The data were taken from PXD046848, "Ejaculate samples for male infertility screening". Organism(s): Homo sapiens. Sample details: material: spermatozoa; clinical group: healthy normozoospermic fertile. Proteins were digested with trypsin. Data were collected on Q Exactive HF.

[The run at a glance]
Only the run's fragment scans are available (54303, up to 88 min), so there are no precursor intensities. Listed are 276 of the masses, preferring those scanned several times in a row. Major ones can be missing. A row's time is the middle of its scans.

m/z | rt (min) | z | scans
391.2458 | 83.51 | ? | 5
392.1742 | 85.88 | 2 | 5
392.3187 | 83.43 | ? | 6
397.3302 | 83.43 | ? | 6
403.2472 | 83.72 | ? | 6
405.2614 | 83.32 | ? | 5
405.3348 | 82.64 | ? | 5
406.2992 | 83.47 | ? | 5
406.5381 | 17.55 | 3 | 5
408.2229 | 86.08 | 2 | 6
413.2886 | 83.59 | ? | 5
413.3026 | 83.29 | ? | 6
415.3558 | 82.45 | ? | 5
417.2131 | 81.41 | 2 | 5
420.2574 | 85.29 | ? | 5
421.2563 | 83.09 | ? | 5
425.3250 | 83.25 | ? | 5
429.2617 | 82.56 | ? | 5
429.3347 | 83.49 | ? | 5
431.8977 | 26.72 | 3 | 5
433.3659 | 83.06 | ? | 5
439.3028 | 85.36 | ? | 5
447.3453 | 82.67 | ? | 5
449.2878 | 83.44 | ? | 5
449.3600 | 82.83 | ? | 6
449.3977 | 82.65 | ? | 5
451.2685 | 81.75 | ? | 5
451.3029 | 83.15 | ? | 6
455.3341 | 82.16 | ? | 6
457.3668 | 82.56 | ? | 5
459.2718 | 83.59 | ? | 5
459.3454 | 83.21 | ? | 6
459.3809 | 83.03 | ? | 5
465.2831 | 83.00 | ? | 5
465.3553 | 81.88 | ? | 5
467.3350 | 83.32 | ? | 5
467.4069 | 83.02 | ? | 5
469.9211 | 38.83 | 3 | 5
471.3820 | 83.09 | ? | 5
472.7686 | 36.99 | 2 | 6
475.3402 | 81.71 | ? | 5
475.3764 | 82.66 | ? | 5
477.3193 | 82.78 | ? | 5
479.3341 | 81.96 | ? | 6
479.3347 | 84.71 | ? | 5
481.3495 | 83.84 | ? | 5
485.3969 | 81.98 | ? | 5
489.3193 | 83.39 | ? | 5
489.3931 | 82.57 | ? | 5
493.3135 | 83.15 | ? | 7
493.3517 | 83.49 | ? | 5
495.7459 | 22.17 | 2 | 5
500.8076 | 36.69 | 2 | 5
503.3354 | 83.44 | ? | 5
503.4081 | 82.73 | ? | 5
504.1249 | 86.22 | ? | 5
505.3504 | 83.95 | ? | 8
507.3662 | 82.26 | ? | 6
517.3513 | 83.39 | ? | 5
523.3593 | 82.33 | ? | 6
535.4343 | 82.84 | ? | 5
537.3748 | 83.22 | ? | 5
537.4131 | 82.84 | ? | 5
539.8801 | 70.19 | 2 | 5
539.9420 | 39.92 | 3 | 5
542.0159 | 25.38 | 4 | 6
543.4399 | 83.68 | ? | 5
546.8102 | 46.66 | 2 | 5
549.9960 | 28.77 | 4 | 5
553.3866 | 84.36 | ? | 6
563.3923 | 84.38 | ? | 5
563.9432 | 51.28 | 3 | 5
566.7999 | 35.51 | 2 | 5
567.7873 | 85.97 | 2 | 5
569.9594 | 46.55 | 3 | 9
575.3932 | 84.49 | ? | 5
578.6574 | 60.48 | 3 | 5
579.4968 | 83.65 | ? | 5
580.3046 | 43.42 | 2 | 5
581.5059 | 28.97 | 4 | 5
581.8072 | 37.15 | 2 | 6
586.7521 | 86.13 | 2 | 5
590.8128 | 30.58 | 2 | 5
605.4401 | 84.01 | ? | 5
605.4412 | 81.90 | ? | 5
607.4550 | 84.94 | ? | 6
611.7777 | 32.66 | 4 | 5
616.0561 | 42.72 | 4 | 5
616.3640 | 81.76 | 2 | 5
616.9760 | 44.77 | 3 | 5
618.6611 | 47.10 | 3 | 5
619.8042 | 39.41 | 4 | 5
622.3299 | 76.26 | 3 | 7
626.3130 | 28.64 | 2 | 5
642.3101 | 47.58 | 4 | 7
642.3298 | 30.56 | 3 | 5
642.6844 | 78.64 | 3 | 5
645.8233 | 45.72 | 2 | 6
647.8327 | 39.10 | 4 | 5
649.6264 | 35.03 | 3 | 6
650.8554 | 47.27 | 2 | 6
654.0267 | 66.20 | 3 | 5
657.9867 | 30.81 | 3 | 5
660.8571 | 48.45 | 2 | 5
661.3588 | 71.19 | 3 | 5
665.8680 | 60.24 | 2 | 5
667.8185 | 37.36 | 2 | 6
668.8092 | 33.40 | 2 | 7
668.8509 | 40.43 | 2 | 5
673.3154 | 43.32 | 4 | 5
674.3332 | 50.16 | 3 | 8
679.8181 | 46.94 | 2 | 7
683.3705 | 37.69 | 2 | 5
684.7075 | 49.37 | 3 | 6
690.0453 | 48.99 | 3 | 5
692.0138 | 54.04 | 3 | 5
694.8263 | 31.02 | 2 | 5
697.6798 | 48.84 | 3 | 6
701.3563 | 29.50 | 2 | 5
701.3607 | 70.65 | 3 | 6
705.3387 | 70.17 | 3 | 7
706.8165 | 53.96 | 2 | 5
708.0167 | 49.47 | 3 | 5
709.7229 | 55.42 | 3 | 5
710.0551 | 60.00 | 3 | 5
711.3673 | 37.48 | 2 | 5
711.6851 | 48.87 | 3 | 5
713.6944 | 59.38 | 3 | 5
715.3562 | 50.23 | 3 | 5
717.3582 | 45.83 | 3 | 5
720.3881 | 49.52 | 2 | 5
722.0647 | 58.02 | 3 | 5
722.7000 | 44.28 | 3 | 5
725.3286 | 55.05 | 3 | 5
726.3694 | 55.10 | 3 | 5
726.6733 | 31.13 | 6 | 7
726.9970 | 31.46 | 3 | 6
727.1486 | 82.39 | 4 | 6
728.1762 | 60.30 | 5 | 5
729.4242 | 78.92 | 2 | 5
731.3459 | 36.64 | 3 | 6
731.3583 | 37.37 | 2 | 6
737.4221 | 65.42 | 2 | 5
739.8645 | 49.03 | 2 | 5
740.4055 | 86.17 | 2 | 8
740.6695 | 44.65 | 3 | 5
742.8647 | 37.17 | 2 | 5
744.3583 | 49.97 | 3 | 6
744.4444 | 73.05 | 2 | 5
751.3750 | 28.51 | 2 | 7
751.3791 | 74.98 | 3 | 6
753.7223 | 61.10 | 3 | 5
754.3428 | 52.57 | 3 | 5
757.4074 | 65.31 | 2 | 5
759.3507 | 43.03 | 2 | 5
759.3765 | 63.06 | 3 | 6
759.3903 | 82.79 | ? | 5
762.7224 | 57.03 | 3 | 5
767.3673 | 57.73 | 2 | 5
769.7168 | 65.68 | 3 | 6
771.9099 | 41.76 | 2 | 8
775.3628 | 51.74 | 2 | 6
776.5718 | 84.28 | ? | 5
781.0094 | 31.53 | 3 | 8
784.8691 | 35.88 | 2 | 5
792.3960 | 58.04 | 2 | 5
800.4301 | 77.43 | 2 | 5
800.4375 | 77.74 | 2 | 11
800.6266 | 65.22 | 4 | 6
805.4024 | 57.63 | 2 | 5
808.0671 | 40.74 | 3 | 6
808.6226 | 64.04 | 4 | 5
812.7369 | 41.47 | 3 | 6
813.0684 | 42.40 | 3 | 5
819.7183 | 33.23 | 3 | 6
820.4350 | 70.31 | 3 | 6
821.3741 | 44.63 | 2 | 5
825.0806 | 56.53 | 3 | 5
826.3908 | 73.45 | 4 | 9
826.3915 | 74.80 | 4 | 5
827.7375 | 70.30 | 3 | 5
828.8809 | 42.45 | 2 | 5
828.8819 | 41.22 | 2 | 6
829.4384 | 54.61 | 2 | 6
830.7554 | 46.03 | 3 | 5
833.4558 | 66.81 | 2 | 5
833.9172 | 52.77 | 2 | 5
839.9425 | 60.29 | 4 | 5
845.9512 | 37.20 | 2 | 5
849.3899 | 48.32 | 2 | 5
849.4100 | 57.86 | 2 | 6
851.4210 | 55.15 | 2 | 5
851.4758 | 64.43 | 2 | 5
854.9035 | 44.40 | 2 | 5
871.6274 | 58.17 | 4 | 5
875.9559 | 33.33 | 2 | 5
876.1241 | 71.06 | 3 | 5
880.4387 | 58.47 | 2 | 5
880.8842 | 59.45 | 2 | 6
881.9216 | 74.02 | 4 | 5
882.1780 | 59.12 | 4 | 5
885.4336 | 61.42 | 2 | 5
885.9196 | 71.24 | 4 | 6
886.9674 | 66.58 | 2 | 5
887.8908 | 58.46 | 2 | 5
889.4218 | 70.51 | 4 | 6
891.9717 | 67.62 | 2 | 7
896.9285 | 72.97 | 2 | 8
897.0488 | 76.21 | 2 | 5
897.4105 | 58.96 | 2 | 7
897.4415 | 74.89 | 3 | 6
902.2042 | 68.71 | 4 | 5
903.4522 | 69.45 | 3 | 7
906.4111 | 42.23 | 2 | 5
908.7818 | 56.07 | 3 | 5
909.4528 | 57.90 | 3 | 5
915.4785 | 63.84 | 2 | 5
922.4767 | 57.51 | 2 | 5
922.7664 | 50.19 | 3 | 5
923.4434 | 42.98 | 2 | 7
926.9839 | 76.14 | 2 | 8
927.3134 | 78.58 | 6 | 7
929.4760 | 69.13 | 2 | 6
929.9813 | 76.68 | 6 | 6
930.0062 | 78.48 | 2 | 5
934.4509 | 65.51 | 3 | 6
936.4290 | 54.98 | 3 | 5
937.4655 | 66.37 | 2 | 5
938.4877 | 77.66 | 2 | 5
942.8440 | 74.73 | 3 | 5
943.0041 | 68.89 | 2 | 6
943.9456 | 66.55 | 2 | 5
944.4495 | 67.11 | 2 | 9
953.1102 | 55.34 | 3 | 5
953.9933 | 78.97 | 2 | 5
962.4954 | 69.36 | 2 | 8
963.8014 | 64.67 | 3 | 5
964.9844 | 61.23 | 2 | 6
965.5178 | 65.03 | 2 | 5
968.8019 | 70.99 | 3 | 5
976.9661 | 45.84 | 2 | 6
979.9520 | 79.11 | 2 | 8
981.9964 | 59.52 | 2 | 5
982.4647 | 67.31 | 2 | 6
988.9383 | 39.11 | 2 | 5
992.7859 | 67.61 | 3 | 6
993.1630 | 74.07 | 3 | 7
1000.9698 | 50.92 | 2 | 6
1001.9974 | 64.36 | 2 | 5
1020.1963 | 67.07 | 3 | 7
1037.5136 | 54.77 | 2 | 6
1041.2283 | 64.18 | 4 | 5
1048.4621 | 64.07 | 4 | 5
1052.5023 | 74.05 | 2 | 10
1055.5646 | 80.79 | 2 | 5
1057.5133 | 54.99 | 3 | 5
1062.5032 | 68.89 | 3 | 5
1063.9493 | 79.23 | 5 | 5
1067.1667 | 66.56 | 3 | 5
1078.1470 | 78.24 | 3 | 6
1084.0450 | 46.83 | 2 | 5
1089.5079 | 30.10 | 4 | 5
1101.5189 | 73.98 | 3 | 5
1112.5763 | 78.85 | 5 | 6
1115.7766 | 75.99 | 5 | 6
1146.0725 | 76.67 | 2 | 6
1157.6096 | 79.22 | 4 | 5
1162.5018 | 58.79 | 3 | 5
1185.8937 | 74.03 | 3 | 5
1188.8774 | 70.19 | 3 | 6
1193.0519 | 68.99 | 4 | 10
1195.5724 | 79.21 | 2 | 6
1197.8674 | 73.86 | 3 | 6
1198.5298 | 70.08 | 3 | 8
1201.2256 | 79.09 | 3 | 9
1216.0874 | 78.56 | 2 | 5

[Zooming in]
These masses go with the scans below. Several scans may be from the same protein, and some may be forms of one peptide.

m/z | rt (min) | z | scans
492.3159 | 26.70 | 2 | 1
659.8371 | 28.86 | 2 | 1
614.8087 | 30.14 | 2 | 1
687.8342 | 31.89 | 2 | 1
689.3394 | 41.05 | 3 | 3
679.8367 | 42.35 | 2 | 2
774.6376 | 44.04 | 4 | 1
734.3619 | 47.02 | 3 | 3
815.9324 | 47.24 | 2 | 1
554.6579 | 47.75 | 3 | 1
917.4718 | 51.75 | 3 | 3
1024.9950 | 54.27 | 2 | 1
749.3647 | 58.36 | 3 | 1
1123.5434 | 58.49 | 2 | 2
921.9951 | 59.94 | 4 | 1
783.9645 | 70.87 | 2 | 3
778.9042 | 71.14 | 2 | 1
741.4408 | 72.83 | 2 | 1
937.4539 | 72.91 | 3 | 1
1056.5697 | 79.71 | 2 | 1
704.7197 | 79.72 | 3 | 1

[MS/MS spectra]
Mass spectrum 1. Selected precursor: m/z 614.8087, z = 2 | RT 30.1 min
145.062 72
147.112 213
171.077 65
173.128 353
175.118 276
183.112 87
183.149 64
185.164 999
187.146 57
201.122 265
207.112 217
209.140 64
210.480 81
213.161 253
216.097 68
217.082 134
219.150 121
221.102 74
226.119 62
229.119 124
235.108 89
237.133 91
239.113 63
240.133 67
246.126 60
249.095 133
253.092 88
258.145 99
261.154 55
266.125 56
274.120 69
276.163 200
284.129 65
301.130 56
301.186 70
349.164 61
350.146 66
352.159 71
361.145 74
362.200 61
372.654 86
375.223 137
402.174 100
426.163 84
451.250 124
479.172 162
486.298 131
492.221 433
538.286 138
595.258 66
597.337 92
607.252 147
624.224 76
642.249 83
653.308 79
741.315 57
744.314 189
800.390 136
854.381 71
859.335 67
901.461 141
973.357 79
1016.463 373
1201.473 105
Fragment matches: none made
Rank 1: not identified

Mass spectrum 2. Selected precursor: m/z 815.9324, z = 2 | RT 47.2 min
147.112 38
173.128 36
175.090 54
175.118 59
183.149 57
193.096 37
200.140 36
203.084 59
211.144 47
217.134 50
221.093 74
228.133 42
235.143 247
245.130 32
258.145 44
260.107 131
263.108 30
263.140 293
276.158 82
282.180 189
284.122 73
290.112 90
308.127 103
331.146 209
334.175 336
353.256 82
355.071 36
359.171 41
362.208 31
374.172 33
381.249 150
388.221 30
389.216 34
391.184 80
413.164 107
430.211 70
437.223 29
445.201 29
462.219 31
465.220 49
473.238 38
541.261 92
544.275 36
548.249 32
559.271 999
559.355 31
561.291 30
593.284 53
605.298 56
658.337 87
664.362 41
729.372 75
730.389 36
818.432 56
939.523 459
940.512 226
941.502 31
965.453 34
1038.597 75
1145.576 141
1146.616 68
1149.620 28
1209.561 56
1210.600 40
Fragment matches:
147.112,y1 +K
276.158,y2 +E
391.184,y3 +D
462.219,y4 +A
559.271,y5 +P
658.337,y6 +V
729.372,y7 +A
939.523,y9 +PI
1038.597,y10 +V
263.140,b2 +YV
334.175,b3 +A
465.220,b4 +M
593.284,b5 +Q
258.145,y2-H2O
445.201,y4-NH3
541.261,y5-H2O
1149.620,y11-NH3
245.130,b2-H2O
235.143,a2
437.223,a4
175.090,int(AM-CO)
183.149,int(PI-CO)
203.084,int(AM)
211.144,int(PI)
260.107,int(MQ)
282.180,int(PIA)
331.146,int(AMQ)
381.249,int(VPIA)
430.211,int(VAMQ)
Rank 1: YVAMQVPIAVPADEK 99%
From: Isoform 3 of Calcium-binding tyrosine phosphorylation-regulated protein (CABYR, O75952-3)

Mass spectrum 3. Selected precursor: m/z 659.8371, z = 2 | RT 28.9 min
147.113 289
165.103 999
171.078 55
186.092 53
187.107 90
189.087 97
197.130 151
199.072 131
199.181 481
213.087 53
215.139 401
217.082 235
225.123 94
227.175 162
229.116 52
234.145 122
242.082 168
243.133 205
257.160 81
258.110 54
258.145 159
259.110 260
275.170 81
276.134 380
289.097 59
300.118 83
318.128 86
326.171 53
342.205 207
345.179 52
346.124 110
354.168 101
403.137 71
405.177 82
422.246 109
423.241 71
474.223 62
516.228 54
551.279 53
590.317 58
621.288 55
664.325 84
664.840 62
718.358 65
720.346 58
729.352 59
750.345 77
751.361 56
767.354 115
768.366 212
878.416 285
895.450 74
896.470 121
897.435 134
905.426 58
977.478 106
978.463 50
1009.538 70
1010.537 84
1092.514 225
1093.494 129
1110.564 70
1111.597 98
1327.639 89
Fragment matches:
147.113,y1 +K
234.145,y2 +S
590.317,y5 +NLE
878.416,y7 +C[Carbamidomethyl]Q
977.478,y8 +V
1092.514,y9 +D
227.175,b2 +LL
342.205,b3 +D
729.352,b6 +VC[Carbamidomethyl]Q
345.179,y3-H2O
199.181,a2
516.228,int(C[Carbamidomethyl]QNL)
Rank 1: LLDVC[Carbamidomethyl]QNLESK 99%
From: Izumo sperm-egg fusion protein 3 (IZUMO3, Q5VZ72)

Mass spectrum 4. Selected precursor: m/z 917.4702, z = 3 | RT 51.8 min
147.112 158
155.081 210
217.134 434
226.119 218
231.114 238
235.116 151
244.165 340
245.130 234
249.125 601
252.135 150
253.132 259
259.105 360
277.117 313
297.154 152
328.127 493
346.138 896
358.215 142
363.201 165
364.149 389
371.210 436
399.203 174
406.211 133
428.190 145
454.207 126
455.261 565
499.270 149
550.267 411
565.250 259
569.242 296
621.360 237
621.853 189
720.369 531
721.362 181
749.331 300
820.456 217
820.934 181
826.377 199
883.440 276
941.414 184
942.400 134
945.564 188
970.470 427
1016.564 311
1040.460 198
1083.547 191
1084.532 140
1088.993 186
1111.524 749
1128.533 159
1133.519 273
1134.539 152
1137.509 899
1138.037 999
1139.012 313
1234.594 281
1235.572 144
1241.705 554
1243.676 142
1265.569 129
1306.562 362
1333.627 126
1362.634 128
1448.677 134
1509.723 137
Fragment matches:
147.112,y1 +K
244.165,y2 +P
358.215,y3 +N
455.261,y4 +P
1016.564,y9
1241.705,y11 +PQ
621.360,y11²⁺
820.456,y15²⁺
428.190,b4
565.250,b5 +H
749.331,b7 +PS
1111.524,b11
1362.634,b14 +PGP
1509.723,b15 +F
226.119,int(APG)
252.135,int(PGP)
297.154,int(PQA)
363.201,int(PPPA)
399.203,int(PGPF)
Rank 1: NQQGHPSPPPAPGPFPQATLYLPNPK 90%
From: Isoform 3 of Calcium-binding tyrosine phosphorylation-regulated protein (CABYR, O75952-3)
Apparently also in the isolation window: EFSLPPC[Carbamidomethyl]VDEKDVTYSYGLGSC[Carbamidomethyl]VK (3+), giving b2 277.117, b3 364.149, y3 406.211, y5 550.267, y7 720.369, y9 970.470, y13 1448.677

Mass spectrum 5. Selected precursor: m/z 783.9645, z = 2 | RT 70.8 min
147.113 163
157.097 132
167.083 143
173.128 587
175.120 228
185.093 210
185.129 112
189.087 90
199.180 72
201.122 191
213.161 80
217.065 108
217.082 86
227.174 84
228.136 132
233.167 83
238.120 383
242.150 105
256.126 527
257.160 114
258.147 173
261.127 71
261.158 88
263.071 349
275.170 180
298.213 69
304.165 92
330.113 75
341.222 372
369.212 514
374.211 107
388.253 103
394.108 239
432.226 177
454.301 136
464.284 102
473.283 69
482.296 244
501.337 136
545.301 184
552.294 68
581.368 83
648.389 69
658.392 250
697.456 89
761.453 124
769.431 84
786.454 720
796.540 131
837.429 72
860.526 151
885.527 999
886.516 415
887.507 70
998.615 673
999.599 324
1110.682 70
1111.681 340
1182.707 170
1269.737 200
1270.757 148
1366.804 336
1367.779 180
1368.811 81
Fragment matches:
175.120,y1 +R
304.165,y2 +E
432.226,y3 +Q
545.301,y4 +I
658.392,y5 +L
786.454,y6 +Q
885.527,y7 +V
998.615,y8 +L
1111.681,y9 +L
1182.707,y10 +A
1269.737,y11 +S
1366.804,y12 +P
201.122,b2 +TV
769.431,y6-NH3
173.128,a2
157.097,int(PS-CO)
167.083,int(PS-H2O)
185.093,int(PS)
185.129,int(AL)
213.161,int(LV)
228.136,int(VQ)
242.150,int(QL)
298.213,int(ALL)
341.222,int(LVQ)
369.212,int(PSAL)
454.301,int(LLVQ)
482.296,int(PSALL)
581.368,int(PSALLV)
Rank 1: TVPSALLVQLIQER 99%
From: Adenylate kinase 8 (AK8, Q96MA6)

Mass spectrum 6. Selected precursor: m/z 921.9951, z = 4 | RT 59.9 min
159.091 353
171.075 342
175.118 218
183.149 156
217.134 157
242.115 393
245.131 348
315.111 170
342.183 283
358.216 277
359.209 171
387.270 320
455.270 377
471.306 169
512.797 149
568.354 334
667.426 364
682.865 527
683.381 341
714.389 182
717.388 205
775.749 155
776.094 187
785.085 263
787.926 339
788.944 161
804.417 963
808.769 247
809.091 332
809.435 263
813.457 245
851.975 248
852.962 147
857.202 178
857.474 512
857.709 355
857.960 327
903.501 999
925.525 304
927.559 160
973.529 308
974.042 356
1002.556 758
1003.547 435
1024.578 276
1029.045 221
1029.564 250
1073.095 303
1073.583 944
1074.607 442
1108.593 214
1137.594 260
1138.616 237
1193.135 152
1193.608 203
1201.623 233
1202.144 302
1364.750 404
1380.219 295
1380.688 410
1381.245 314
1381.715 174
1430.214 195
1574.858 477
Fragment matches:
175.118,y1 +R
387.270,y3 +VL
717.388,y6 +QSD
804.417,y7 +S
903.501,y8 +V
1002.556,y9 +V
1073.583,y10 +A
1364.750,y13 +PGH
682.865,y13²⁺
1574.858,y15 +PL
787.926,y15²⁺
851.975,y16²⁺ +K
973.529,y18²⁺ +GW
1073.095,y20²⁺ +AQ
1137.594,y21²⁺ +E
1201.623,y22²⁺ +Q
1380.219,y26²⁺
714.389,b7
1193.608,y11-NH3
1029.045,y19-NH3²⁺
1193.135,y22-NH3²⁺
171.075,b2-H2O
242.115,b3-H2O
159.091,immonium W
Rank 1: TSAPPFILVGSNVQEAQGWKPLPGHAVVSQSDVLR 90%
From: Isoform 3 of Calcium-binding tyrosine phosphorylation-regulated protein (CABYR, O75952-3)

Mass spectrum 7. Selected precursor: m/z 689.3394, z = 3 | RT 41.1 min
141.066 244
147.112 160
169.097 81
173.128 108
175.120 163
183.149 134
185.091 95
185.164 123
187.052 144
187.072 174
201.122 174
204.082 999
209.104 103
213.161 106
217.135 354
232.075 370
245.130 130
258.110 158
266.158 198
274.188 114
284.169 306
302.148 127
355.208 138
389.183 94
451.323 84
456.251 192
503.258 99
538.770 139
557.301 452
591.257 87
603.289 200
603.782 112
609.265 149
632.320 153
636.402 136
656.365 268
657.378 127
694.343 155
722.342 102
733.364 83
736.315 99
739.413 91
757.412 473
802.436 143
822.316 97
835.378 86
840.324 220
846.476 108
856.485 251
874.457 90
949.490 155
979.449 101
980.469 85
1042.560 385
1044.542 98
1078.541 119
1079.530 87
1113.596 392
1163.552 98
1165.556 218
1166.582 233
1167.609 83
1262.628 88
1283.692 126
Fragment matches:
147.112,y1 +K
284.169,y2 +H
355.208,y3 +A
456.251,y4 +T
557.301,y5 +T
656.365,y6 +V
757.412,y7 +T
856.485,y8 +V
1042.560,y10 +GE
1113.596,y11 +A
1283.692,y13 +GI
232.075,b2 +C[Carbamidomethyl]A
840.324,b8
266.158,y2-H2O
739.413,y7-H2O
822.316,b8-H2O
204.082,a2
169.097,int(AP)
173.128,int(VT-CO)
187.072,int(GE)
201.122,int(VT)
209.104,int(AH)
258.110,int(AGE)
302.148,int(PFG)
389.183,int(PFGS)
609.265,int(PFGSYG)
Rank 1: C[Carbamidomethyl]APFGSYGIAGEVTVTTAHK 99%
From: Isoform 3 of Calcium-binding tyrosine phosphorylation-regulated protein (CABYR, O75952-3) (or a close relative)

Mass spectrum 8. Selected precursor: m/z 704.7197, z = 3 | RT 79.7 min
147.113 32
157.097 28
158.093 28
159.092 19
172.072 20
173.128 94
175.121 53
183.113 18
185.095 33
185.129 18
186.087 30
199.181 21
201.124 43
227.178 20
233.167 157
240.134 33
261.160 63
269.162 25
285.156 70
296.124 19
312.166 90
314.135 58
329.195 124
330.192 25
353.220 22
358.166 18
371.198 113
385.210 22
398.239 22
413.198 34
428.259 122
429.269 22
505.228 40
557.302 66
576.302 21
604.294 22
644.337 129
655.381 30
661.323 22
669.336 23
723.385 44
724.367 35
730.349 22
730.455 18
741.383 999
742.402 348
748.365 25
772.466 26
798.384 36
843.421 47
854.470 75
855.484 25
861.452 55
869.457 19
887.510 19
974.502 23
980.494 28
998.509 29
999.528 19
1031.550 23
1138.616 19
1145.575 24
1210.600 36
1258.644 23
Fragment matches:
175.121,y1 +R
329.195,y3 +PG
428.259,y4 +V
557.302,y5 +E
644.337,y6 +S
741.383,y7 +P
371.198,y7²⁺
854.470,y8 +I
1138.616,y11 +GNL
261.160,b2 +FI
505.228,b4 +ED
604.294,b5 +V
661.323,b6 +G
748.365,b7 +S
861.452,b8 +L
974.502,b9 +L
1031.550,b10 +G
1145.575,b11 +N
1258.644,b12 +L
158.093,y1-NH3
312.166,y3-NH3
723.385,y7-H2O
724.367,y7-NH3
730.349,b7-H2O
843.421,b8-H2O
233.167,a2
576.302,a5
157.097,int(VG)
172.072,int(GN)
173.128,int(SL-CO)
183.113,int(SL-H2O)
201.124,int(SL)
285.156,int(LGN)
296.124,int(PSE-H2O)
314.135,int(PSE)
398.239,int(LLGN)
Rank 1: FIEDVGSLLGNLIPSEVPGR 99%
From: Izumo sperm-egg fusion protein 3 (IZUMO3, Q5VZ72)

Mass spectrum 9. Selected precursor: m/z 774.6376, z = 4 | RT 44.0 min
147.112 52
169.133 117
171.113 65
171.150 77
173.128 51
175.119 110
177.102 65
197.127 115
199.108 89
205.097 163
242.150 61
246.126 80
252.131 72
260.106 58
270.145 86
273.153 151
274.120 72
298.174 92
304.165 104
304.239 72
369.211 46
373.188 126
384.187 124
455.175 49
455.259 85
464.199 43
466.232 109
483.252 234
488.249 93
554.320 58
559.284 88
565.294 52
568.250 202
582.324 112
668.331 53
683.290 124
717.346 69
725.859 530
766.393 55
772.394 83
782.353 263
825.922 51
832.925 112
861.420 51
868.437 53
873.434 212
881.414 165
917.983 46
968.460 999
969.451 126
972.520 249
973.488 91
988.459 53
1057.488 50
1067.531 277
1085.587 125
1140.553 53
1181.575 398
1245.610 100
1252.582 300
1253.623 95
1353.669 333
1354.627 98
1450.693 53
Fragment matches:
175.119,y1 +R
832.925,y14²⁺
868.437,y15²⁺ +A
917.983,y16²⁺ +V
988.459,b9
171.150,a2
Rank 1: VVETDPSPYC[Carbamidomethyl]IVAPD[Methyl]TVIHC[Carbamidomethyl]EGEPIKR 10%; VVETDPSPYC[Carbamidomethyl]IVAPDTVIHC[Carbamidomethyl]E[Methyl]GEPIKR 10%; VVETDPSPYC[Carbamidomethyl]IVAPDTVIHC[Carbamidomethyl]EGE[Methyl]PIKR 10%; none of these 70%
The fragments leave the site open.
From: Transitional endoplasmic reticulum ATPase (VCP, P55072), if the peptide is right

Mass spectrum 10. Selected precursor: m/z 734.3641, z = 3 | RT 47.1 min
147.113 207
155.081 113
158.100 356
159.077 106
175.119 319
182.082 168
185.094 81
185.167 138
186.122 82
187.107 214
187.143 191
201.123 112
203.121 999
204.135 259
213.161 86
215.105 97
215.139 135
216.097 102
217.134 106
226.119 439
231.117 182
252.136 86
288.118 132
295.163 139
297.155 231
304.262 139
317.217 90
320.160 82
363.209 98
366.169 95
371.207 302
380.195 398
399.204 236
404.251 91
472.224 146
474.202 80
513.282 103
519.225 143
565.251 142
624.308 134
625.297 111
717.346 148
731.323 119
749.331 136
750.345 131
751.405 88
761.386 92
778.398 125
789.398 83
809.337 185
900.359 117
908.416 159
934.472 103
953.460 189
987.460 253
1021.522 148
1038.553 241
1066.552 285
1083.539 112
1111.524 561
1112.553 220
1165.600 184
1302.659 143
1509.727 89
Relative to scan 4, the neutral mass is about 549.32 Da lighter. Shared peaks include that scan's b5, b7, b11 and b15.
Fragment matches:
182.082,y1 +Y
295.163,y2 +L
565.251,b5
749.331,b7 +PS
472.224,b9²⁺ +PP
1111.524,b11 +PA
1509.727,b15
731.323,b7-H2O
366.169,b7-H2O²⁺
624.308,b13-H2O²⁺
1083.539,a11
Rank 1: NQQGHPSPPPAPGPFPQATLY 90%
From: Isoform 3 of Calcium-binding tyrosine phosphorylation-regulated protein (CABYR, O75952-3)

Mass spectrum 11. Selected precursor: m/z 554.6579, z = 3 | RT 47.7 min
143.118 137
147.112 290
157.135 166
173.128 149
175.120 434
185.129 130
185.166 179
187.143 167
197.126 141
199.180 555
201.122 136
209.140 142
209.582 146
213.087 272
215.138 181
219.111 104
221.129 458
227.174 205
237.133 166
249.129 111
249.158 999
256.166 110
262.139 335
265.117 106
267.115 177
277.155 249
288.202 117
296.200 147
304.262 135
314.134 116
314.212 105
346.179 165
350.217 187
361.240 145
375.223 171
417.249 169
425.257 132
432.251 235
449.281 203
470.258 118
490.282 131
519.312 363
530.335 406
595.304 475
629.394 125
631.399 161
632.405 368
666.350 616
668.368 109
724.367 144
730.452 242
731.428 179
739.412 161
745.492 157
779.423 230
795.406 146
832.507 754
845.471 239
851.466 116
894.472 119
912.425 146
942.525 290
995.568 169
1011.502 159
Fragment matches:
175.120,y1 +R
417.249,y3 +IE
530.335,y4 +L
629.394,y5 +V
730.452,y6 +T
845.471,y7 +D
942.525,y8 +P
237.133,b2 +HV
350.217,b3 +I
449.281,b4 +V
995.568,y9-H2O
631.399,b6-H2O
209.140,a2
314.134,int(PDT)
Rank 1: HVIVLSAPDTVLIER 99%
From: Adenylate kinase 8 (AK8, Q96MA6)

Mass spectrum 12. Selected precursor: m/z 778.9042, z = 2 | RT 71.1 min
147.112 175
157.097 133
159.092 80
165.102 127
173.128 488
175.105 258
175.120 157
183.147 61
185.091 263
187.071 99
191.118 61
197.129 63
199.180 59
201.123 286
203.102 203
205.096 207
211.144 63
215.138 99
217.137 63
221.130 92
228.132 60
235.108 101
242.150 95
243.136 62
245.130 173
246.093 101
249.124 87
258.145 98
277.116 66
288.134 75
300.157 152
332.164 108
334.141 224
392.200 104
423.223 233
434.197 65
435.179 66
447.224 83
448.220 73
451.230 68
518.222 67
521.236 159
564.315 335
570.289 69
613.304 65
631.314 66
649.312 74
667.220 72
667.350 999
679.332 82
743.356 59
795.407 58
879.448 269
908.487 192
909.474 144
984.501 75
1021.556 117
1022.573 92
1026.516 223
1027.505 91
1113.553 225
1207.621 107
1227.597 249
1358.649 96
Fragment matches:
147.112,y1 +K
423.223,y3 +FE
570.289,y4 +F
667.350,y5 +P
795.407,y6 +Q
908.487,y7 +I
1021.556,y8 +L
1207.621,y10 +GE
203.102,b2 +TT
649.312,b6
258.145,y2-H2O
185.091,b2-H2O
332.164,b3-H2O
518.222,b5-H2O
631.314,b6-H2O
175.105,a2
300.157,int(GEL)
334.141,int(FGE)
447.224,int(FGEL)
521.236,int(PFFE)
Rank 1: TTFGELIQPFFEK 99%
From: Adenylate kinase 8 (AK8, Q96MA6)

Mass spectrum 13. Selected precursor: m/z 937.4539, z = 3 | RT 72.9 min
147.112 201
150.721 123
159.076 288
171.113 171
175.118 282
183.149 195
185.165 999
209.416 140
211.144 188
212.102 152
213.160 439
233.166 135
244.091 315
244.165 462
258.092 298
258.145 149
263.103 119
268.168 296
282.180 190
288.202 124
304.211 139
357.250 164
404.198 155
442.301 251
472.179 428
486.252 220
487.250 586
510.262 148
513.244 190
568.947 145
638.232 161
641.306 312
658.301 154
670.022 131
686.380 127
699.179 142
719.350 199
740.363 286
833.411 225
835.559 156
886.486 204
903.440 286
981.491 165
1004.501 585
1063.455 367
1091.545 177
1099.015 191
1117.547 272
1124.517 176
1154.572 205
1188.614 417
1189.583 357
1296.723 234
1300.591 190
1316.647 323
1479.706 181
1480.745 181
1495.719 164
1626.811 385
Fragment matches:
175.118,y1 +R
513.244,y4 +SNH
641.306,y5 +Q
903.440,y7 +YV
1004.501,y8 +T
1117.547,y9 +L
1188.614,y10 +A
1316.647,y11 +Q
1479.706,y12 +Y
740.363,y12²⁺
1626.811,y13 +F
1099.015,y18²⁺
213.160,b2 +VI
486.252,b5 +SAD
282.180,b3-H2O
185.165,a2
472.179,int(PC[Carbamidomethyl]VD)
Rank 1: VISADQPC[Carbamidomethyl]VDVFYQALTYVQSNHR 99%
From: Adenylate kinase 8 (AK8, Q96MA6)

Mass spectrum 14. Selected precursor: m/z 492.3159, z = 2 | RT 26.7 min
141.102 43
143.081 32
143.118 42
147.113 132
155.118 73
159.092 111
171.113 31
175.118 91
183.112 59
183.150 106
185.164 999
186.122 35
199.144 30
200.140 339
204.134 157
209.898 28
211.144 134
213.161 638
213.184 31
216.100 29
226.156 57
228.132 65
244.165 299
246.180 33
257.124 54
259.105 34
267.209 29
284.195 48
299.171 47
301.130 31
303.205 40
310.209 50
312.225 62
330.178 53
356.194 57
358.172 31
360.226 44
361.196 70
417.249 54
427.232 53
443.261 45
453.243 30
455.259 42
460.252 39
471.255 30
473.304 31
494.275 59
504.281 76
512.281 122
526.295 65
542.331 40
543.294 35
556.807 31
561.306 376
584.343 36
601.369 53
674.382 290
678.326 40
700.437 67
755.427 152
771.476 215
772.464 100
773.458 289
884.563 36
Fragment matches:
147.113,y1 +K
246.180,y2 +V
473.304,y4 +QV
601.369,y5 +Q
700.437,y6 +V
771.476,y7 +A
884.563,y8 +L
213.161,b2 +VL
284.195,b3 +A
584.343,y5-NH3
185.164,a2
299.171,int(AVQ)
356.194,int(VQQ)
427.232,int(AVQQ)
455.259,int(VQQV)
Rank 1: VLAVQQVVK 99%
From: Izumo sperm-egg fusion protein 3 (IZUMO3, Q5VZ72)
Apparently also in the isolation window: LVVLGSGGVGK (2+), giving y2 204.134, y3 303.205, y4 360.226, y5 417.249, y6 504.281, y8 674.382, y9 773.458

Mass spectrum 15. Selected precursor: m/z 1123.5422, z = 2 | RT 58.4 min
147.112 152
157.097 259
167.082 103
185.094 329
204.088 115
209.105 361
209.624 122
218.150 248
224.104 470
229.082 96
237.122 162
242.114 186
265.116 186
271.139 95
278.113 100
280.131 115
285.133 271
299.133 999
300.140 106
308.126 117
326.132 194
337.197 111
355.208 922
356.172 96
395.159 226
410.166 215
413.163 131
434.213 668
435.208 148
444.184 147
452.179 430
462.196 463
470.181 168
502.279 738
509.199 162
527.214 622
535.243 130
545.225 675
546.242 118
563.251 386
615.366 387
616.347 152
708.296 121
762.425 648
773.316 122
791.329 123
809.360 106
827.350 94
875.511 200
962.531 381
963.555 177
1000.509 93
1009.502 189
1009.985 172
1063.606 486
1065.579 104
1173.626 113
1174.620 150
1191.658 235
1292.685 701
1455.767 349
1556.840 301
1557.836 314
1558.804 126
Fragment matches:
147.112,y1 +K
218.150,y2 +A
355.208,y3 +H
502.279,y4 +F
615.366,y5 +L
762.425,y6 +F
875.511,y7 +I
962.531,y8 +S
1063.606,y9 +T
1191.658,y10 +Q
1292.685,y11 +T
1455.767,y12 +Y
1556.840,y13 +T
1009.502,y18²⁺
229.082,b2 +[Acetyl]-GE
326.132,b3 +P
413.163,b4 +S
470.181,b5 +G
527.214,b6 +G
791.329,b8 +YT
337.197,y3-H2O
1173.626,y10-H2O
1174.620,y10-NH3
1000.509,y18-H2O²⁺
308.126,b3-H2O
395.159,b4-H2O
452.179,b5-H2O
509.199,b6-H2O
773.316,b8-H2O
157.097,int(PS-CO)
167.082,int(PS-H2O)
185.094,int(PS)
209.105,int(HA)
224.104,int(PSG-H2O)
237.122,int(YT-CO)
242.114,int(PSG)
265.116,int(YT)
278.113,int(GGY)
285.133,int(FH)
299.133,int(PSGG)
356.172,int(FHA)
462.196,int(PSGGY)
1557.836,y13 M+1
Rank 1: [Acetyl]-GEPSGGYTYTQTSIFLFHAK 99%
From: Isoform 3 of L-lactate dehydrogenase A chain (LDHA, P00338-3)

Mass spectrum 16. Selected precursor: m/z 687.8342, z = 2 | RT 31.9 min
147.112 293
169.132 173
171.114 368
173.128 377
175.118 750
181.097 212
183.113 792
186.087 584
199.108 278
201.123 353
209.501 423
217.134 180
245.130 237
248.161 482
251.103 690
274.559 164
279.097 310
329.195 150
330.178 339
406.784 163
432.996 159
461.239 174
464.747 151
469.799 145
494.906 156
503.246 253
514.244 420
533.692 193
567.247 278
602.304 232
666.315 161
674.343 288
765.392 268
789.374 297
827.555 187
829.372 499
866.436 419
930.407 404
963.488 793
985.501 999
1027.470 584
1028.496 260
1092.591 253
Fragment matches:
147.112,y1 +K
248.161,y2 +T
567.247,y5 +M[Oxidation]GD
666.315,y6 +V
829.372,y7 +Y
930.407,y8 +T
1027.470,y9 +P
514.244,y9²⁺
201.123,b2 +VT
503.246,y5-CH4SO
183.113,b2-H2O
330.178,b3-H2O
173.128,a2
461.239,int(PTYV)
Rank 1: VTFPTYVM[Oxidation]GDTK 99%
From: Isoform 3 of Calcium-binding tyrosine phosphorylation-regulated protein (CABYR, O75952-3)

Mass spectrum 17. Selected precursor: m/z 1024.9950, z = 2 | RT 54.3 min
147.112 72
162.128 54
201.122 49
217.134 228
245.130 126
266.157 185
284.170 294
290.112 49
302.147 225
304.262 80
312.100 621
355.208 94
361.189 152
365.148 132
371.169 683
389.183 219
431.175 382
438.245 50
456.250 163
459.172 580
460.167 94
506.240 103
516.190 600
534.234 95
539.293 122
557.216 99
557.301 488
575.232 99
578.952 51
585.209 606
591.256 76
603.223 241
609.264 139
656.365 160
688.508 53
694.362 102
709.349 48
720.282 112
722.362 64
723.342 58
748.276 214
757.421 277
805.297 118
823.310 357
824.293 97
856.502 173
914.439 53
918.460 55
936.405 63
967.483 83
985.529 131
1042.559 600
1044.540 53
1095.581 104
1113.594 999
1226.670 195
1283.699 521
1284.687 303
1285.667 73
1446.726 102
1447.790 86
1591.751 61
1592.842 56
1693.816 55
Against scan 7, the neutral mass is about 17.02 Da lighter. Recurring here: that scan's y4, y5, y6, y7, y8, y10, y11 and y13. Shifted by that mass: that scan's b8 to 823.310.
Fragment matches:
147.112,y1 +K
284.170,y2 +H
355.208,y3 +A
456.250,y4 +T
557.301,y5 +T
656.365,y6 +V
757.421,y7 +T
856.502,y8 +V
985.529,y9 +E
1042.559,y10 +G
1113.594,y11 +A
1226.670,y12 +I
1283.699,y13 +G
312.100,b3 +C[Pyro-carbamidomethyl]AP
459.172,b4 +F
516.190,b5 +G
603.223,b6 +S
823.310,b8 +YG
936.405,b9 +I
438.245,y4-H2O
539.293,y5-H2O
1095.581,y11-H2O
585.209,b6-H2O
748.276,b7-H2O
805.297,b8-H2O
431.175,a4
201.122,int(VT)
217.134,int(PF-CO)
245.130,int(PF)
302.147,int(PFG)
365.148,int(GSYG)
389.183,int(PFGS)
609.264,int(PFGSYG)
Rank 1: C[Pyro-carbamidomethyl]APFGSYGIAGEVTVTTAHK 70%; none of these 30%
From: Isoform 3 of Calcium-binding tyrosine phosphorylation-regulated protein (CABYR, O75952-3) (or a close relative), if the peptide is right

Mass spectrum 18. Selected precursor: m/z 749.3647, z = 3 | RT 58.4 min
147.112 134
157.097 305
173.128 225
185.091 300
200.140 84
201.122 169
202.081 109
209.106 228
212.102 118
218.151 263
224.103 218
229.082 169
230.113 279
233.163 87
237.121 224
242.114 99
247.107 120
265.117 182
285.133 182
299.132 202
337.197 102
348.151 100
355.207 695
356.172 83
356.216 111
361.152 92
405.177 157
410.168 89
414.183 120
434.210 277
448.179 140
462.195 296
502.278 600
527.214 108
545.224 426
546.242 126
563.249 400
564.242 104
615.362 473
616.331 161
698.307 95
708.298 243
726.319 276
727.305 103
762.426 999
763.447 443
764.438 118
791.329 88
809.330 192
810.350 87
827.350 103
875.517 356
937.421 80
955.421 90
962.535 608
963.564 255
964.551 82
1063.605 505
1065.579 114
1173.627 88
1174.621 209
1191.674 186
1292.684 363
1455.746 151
The same neutral mass as scan 15, at another charge and at about the same time. Recurring here: that scan's y5, y6, y7, y8, y9, y10, y11 and y12.
Fragment matches:
147.112,y1 +K
218.151,y2 +A
355.207,y3 +H
502.278,y4 +F
615.362,y5 +L
762.426,y6 +F
875.517,y7 +I
962.535,y8 +S
1063.605,y9 +T
1191.674,y10 +Q
1292.684,y11 +T
1455.746,y12 +Y
229.082,b2 +[Acetyl]-GE
527.214,b6
791.329,b8 +YT
200.140,y2-H2O
201.122,y2-NH3
337.197,y3-H2O
1173.627,y10-H2O
1174.621,y10-NH3
157.097,int(PS-CO)
185.091,int(PS)
202.081,int(SGG)
212.102,int(TQ-H2O)
224.103,int(PSG-H2O)
230.113,int(TQ)
242.114,int(PSG)
247.107,int(YT-H2O)
265.117,int(YT)
285.133,int(FH)
356.172,int(FHA)
563.249,int(PSGGYT)
Rank 1: [Acetyl]-GEPSGGYTYTQTSIFLFHAK 99%
From: Isoform 3 of L-lactate dehydrogenase A chain (LDHA, P00338-3)

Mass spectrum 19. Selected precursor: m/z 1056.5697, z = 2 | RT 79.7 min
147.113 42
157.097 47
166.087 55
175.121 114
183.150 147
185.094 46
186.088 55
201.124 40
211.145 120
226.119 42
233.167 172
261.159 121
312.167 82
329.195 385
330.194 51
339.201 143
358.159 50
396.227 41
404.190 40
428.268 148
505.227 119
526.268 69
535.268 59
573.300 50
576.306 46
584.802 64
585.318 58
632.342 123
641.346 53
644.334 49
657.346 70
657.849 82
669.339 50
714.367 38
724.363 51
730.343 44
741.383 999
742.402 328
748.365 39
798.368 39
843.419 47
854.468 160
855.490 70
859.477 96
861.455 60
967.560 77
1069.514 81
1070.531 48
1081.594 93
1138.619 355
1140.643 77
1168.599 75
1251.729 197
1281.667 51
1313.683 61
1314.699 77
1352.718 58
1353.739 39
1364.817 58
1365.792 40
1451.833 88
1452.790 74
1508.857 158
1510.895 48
Same neutral mass as scan 8, in a different charge state and at about the same time. Recurring here: scan 8's b7, y1, y3, y4, y6, y7, y8 and y11.
Fragment matches:
175.121,y1 +R
329.195,y3 +PG
428.268,y4 +V
644.334,y6 +SE
741.383,y7 +P
854.468,y8 +I
967.560,y9 +L
1081.594,y10 +N
1138.619,y11 +G
1251.729,y12 +L
1451.833,y14 +SL
1508.857,y15 +G
261.159,b2 +FI
505.227,b4 +ED
748.365,b7 +VGS
312.167,y3-NH3
724.363,y7-NH3
730.343,b7-H2O
843.419,b8-H2O
1353.739,b13-H2O
233.167,a2
157.097,int(VG)
183.150,int(IP-CO)
185.094,int(PS)
201.124,int(SL)
211.145,int(IP)
358.159,int(IED)
Rank 1: FIEDVGSLLGNLIPSEVPGR 99%
From: Izumo sperm-egg fusion protein 3 (IZUMO3, Q5VZ72)

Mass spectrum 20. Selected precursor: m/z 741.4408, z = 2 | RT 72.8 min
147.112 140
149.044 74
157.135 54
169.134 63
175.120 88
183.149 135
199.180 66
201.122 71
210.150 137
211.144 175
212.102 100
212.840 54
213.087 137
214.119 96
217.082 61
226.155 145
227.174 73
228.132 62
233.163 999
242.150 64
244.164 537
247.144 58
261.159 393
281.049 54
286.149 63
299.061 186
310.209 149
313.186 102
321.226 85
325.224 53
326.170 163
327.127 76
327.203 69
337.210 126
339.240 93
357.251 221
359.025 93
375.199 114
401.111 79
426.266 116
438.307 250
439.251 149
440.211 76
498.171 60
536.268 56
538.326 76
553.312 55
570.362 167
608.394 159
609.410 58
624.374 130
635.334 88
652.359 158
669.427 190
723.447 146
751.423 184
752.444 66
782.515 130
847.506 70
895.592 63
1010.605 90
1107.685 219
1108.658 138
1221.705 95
Fragment matches:
147.112,y1 +K
244.164,y2 +P
357.251,y3 +L
570.362,y5 +NV
669.427,y6 +V
782.515,y7 +L
895.592,y8 +L
1010.605,y9 +D
1107.685,y10 +P
1221.705,y11 +N
261.159,b2 +FI
375.199,b3 +N
226.155,y2-H2O
339.240,y3-H2O
438.307,y4-H2O
233.163,a2
310.209,int(VLP)
313.186,int(VNV)
326.170,int(PDL)
327.127,int(NPD)
327.203,int(LVN)
426.266,int(LVNV)
439.251,int(PDLL)
440.211,int(INPD)
Rank 1: FINPDLLVNVLPK 99%
From: Transmembrane and coiled-coil domain-containing protein 5A (TMCO5A, Q8N6Q1)

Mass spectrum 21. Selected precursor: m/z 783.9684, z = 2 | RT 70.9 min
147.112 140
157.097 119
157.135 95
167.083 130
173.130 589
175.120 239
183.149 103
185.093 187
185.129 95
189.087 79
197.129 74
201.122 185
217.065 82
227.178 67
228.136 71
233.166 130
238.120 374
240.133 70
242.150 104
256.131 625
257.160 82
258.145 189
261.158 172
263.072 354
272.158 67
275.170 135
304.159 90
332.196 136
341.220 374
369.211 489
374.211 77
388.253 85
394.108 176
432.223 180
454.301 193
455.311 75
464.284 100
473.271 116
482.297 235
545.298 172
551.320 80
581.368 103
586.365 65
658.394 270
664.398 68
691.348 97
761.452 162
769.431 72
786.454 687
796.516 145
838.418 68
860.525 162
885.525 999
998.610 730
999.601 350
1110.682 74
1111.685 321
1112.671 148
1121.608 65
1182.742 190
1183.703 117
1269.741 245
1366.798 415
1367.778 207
Same precursor as scan 5 and at about the same time. Shared peaks include that scan's y4, y5, y6, y7, y8, y9, y11 and y12.
Fragment matches:
175.120,y1 +R
304.159,y2 +E
432.223,y3 +Q
545.298,y4 +I
658.394,y5 +L
786.454,y6 +Q
885.525,y7 +V
998.610,y8 +L
1111.685,y9 +L
1182.742,y10 +A
1269.741,y11 +S
1366.798,y12 +P
201.122,b2 +TV
769.431,y6-NH3
551.320,b6-H2O
664.398,b7-H2O
173.130,a2
157.097,int(PS-CO)
157.135,int(AL-CO)
167.083,int(PS-H2O)
185.093,int(PS)
185.129,int(AL)
197.129,int(VP)
227.178,int(LL)
228.136,int(VQ)
238.120,int(PSA-H2O)
242.150,int(QL)
256.131,int(PSA)
341.220,int(LVQ)
482.297,int(PSALL)
581.368,int(PSALLV)
Rank 1: TVPSALLVQLIQER 99%
From: Adenylate kinase 8 (AK8, Q96MA6)

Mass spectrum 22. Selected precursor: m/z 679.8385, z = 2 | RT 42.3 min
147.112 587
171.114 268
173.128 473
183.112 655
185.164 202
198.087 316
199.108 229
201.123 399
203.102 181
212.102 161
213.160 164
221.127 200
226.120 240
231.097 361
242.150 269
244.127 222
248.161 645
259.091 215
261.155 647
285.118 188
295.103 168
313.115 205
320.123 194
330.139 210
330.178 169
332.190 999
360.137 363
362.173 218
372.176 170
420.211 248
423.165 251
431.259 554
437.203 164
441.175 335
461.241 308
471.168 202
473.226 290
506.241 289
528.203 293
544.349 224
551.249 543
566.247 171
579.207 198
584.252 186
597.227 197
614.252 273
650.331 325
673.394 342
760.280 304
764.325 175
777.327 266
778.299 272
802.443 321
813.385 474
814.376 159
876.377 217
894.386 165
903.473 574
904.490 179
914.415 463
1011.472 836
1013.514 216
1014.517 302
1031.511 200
Compared with scan 16, this peptide measures about 15.99 Da lighter. The peaks in common include that scan's b2, y1 and y2. Moved by the same mass, divided by the ion's charge: that scan's y5 to 551.249, y7 to 813.385, y8 to 914.415, y9 to 1011.472, y9²⁺ to 506.241.
Fragment matches:
147.112,y1 +K
248.161,y2 +T
420.211,y4 +GD
551.249,y5 +M
813.385,y7 +YV
914.415,y8 +T
1011.472,y9 +P
506.241,y9²⁺
201.123,b2 +VT
183.112,b2-H2O
330.178,b3-H2O
173.128,a2
362.173,int(PTY)
461.241,int(PTYV)
Rank 1: VTFPTYVMGDTK 99%
From: Isoform 3 of Calcium-binding tyrosine phosphorylation-regulated protein (CABYR, O75952-3)
Apparently also in the isolation window: QGGSQSSYVLQTEELVANK (3+), giving y2 261.155, b4 330.139, y3 332.190, y4 431.259, y8 903.473

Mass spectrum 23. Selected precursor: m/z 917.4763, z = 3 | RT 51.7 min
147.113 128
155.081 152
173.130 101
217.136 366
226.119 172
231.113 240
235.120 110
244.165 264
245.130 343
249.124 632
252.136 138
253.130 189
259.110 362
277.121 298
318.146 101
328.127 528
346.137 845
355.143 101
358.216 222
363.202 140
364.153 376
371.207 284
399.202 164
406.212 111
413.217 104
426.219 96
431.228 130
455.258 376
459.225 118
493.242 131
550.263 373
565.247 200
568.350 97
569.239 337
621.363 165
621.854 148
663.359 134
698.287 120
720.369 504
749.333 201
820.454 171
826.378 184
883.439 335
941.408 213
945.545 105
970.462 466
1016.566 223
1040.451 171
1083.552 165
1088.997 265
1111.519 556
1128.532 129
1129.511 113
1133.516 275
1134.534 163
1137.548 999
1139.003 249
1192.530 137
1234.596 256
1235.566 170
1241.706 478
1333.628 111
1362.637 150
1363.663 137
Same precursor as scan 4 and at about the same time. The peaks in common include that scan's b11, b14, y1, y2, y4, y9, y11 and y15²⁺.
Fragment matches:
147.113,y1 +K
244.165,y2 +P
455.258,y4 +PN
568.350,y5 +L
945.545,y8 +TLY
1016.566,y9 +A
1241.706,y11 +PQ
820.454,y15²⁺
565.247,b5
749.333,b7 +PS
1111.519,b11
1362.637,b14 +PGP
Rank 1: NQQGHPSPPPAPGPFPQATLYLPNPK 90%
From: Isoform 3 of Calcium-binding tyrosine phosphorylation-regulated protein (CABYR, O75952-3)
Apparently also in the isolation window: EFSLPPC[Carbamidomethyl]VDEKDVTYSYGLGSC[Carbamidomethyl]VK (3+), giving b2 277.121, b3 364.153, y3 406.212, y4 493.242, y5 550.263, y7 720.369, y8 883.439, y9 970.462

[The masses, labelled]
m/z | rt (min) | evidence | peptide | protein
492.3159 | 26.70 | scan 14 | VLAVQQVVK | IZUMO3
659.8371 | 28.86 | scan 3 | LLDVC[Carbamidomethyl]QNLESK | IZUMO3
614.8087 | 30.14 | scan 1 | not assigned | -
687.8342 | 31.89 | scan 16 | VTFPTYVM[Oxidation]GDTK | CABYR
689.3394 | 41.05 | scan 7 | C[Carbamidomethyl]APFGSYGIAGEVTVTTAHK | CABYR (or a close relative)
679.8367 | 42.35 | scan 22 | VTFPTYVMGDTK | CABYR
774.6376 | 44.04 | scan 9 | VVETDPSPYC[Carbamidomethyl]IVAPD[Methyl]TVIHC[Carbamidomethyl]EGEPIKR (only a guess) | VCP, if the peptide is right
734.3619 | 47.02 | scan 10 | NQQGHPSPPPAPGPFPQATLY | CABYR
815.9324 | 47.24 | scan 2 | YVAMQVPIAVPADEK | CABYR
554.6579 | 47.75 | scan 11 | HVIVLSAPDTVLIER | AK8
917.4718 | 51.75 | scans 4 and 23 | NQQGHPSPPPAPGPFPQATLYLPNPK | CABYR
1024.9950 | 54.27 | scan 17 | C[Pyro-carbamidomethyl]APFGSYGIAGEVTVTTAHK (uncertain) | CABYR (or a close relative), if the peptide is right
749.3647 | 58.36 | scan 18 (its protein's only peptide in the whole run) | [Acetyl]-GEPSGGYTYTQTSIFLFHAK | LDHA (rests on one peptide)
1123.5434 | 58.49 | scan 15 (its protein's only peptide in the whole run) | [Acetyl]-GEPSGGYTYTQTSIFLFHAK | LDHA (rests on one peptide)
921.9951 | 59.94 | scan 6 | TSAPPFILVGSNVQEAQGWKPLPGHAVVSQSDVLR | CABYR
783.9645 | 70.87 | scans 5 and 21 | TVPSALLVQLIQER | AK8
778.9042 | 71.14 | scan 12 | TTFGELIQPFFEK | AK8
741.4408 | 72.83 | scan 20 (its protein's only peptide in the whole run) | FINPDLLVNVLPK | TMCO5A (rests on one peptide)
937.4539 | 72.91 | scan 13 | VISADQPC[Carbamidomethyl]VDVFYQALTYVQSNHR | AK8
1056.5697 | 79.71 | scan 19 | FIEDVGSLLGNLIPSEVPGR | IZUMO3
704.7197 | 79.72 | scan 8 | FIEDVGSLLGNLIPSEVPGR | IZUMO3

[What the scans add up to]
- Scans 2, 4, 6, 7, 10, 16, 22 and 23: 6 peptides of Isoform 3 of Calcium-binding tyrosine phosphorylation-regulated protein (CABYR, O75952-3). These scans cover residues 206-231, 242-253, 255-304 and 352-371 of its 379 residues. 1 of the peptides could also come from a close relative. Scan 17 may belong here too.
- Scans 3, 8, 14 and 19: 3 peptides of Izumo sperm-egg fusion protein 3 (IZUMO3, Q5VZ72). These scans cover residues 28-47, 74-82 and 109-119 of its 239 residues.
- Scans 5, 11, 12, 13 and 21: 4 peptides of Adenylate kinase 8 (AK8, Q96MA6). These scans cover residues 112-125, 160-174, 239-262 and 311-323 of its 479 residues.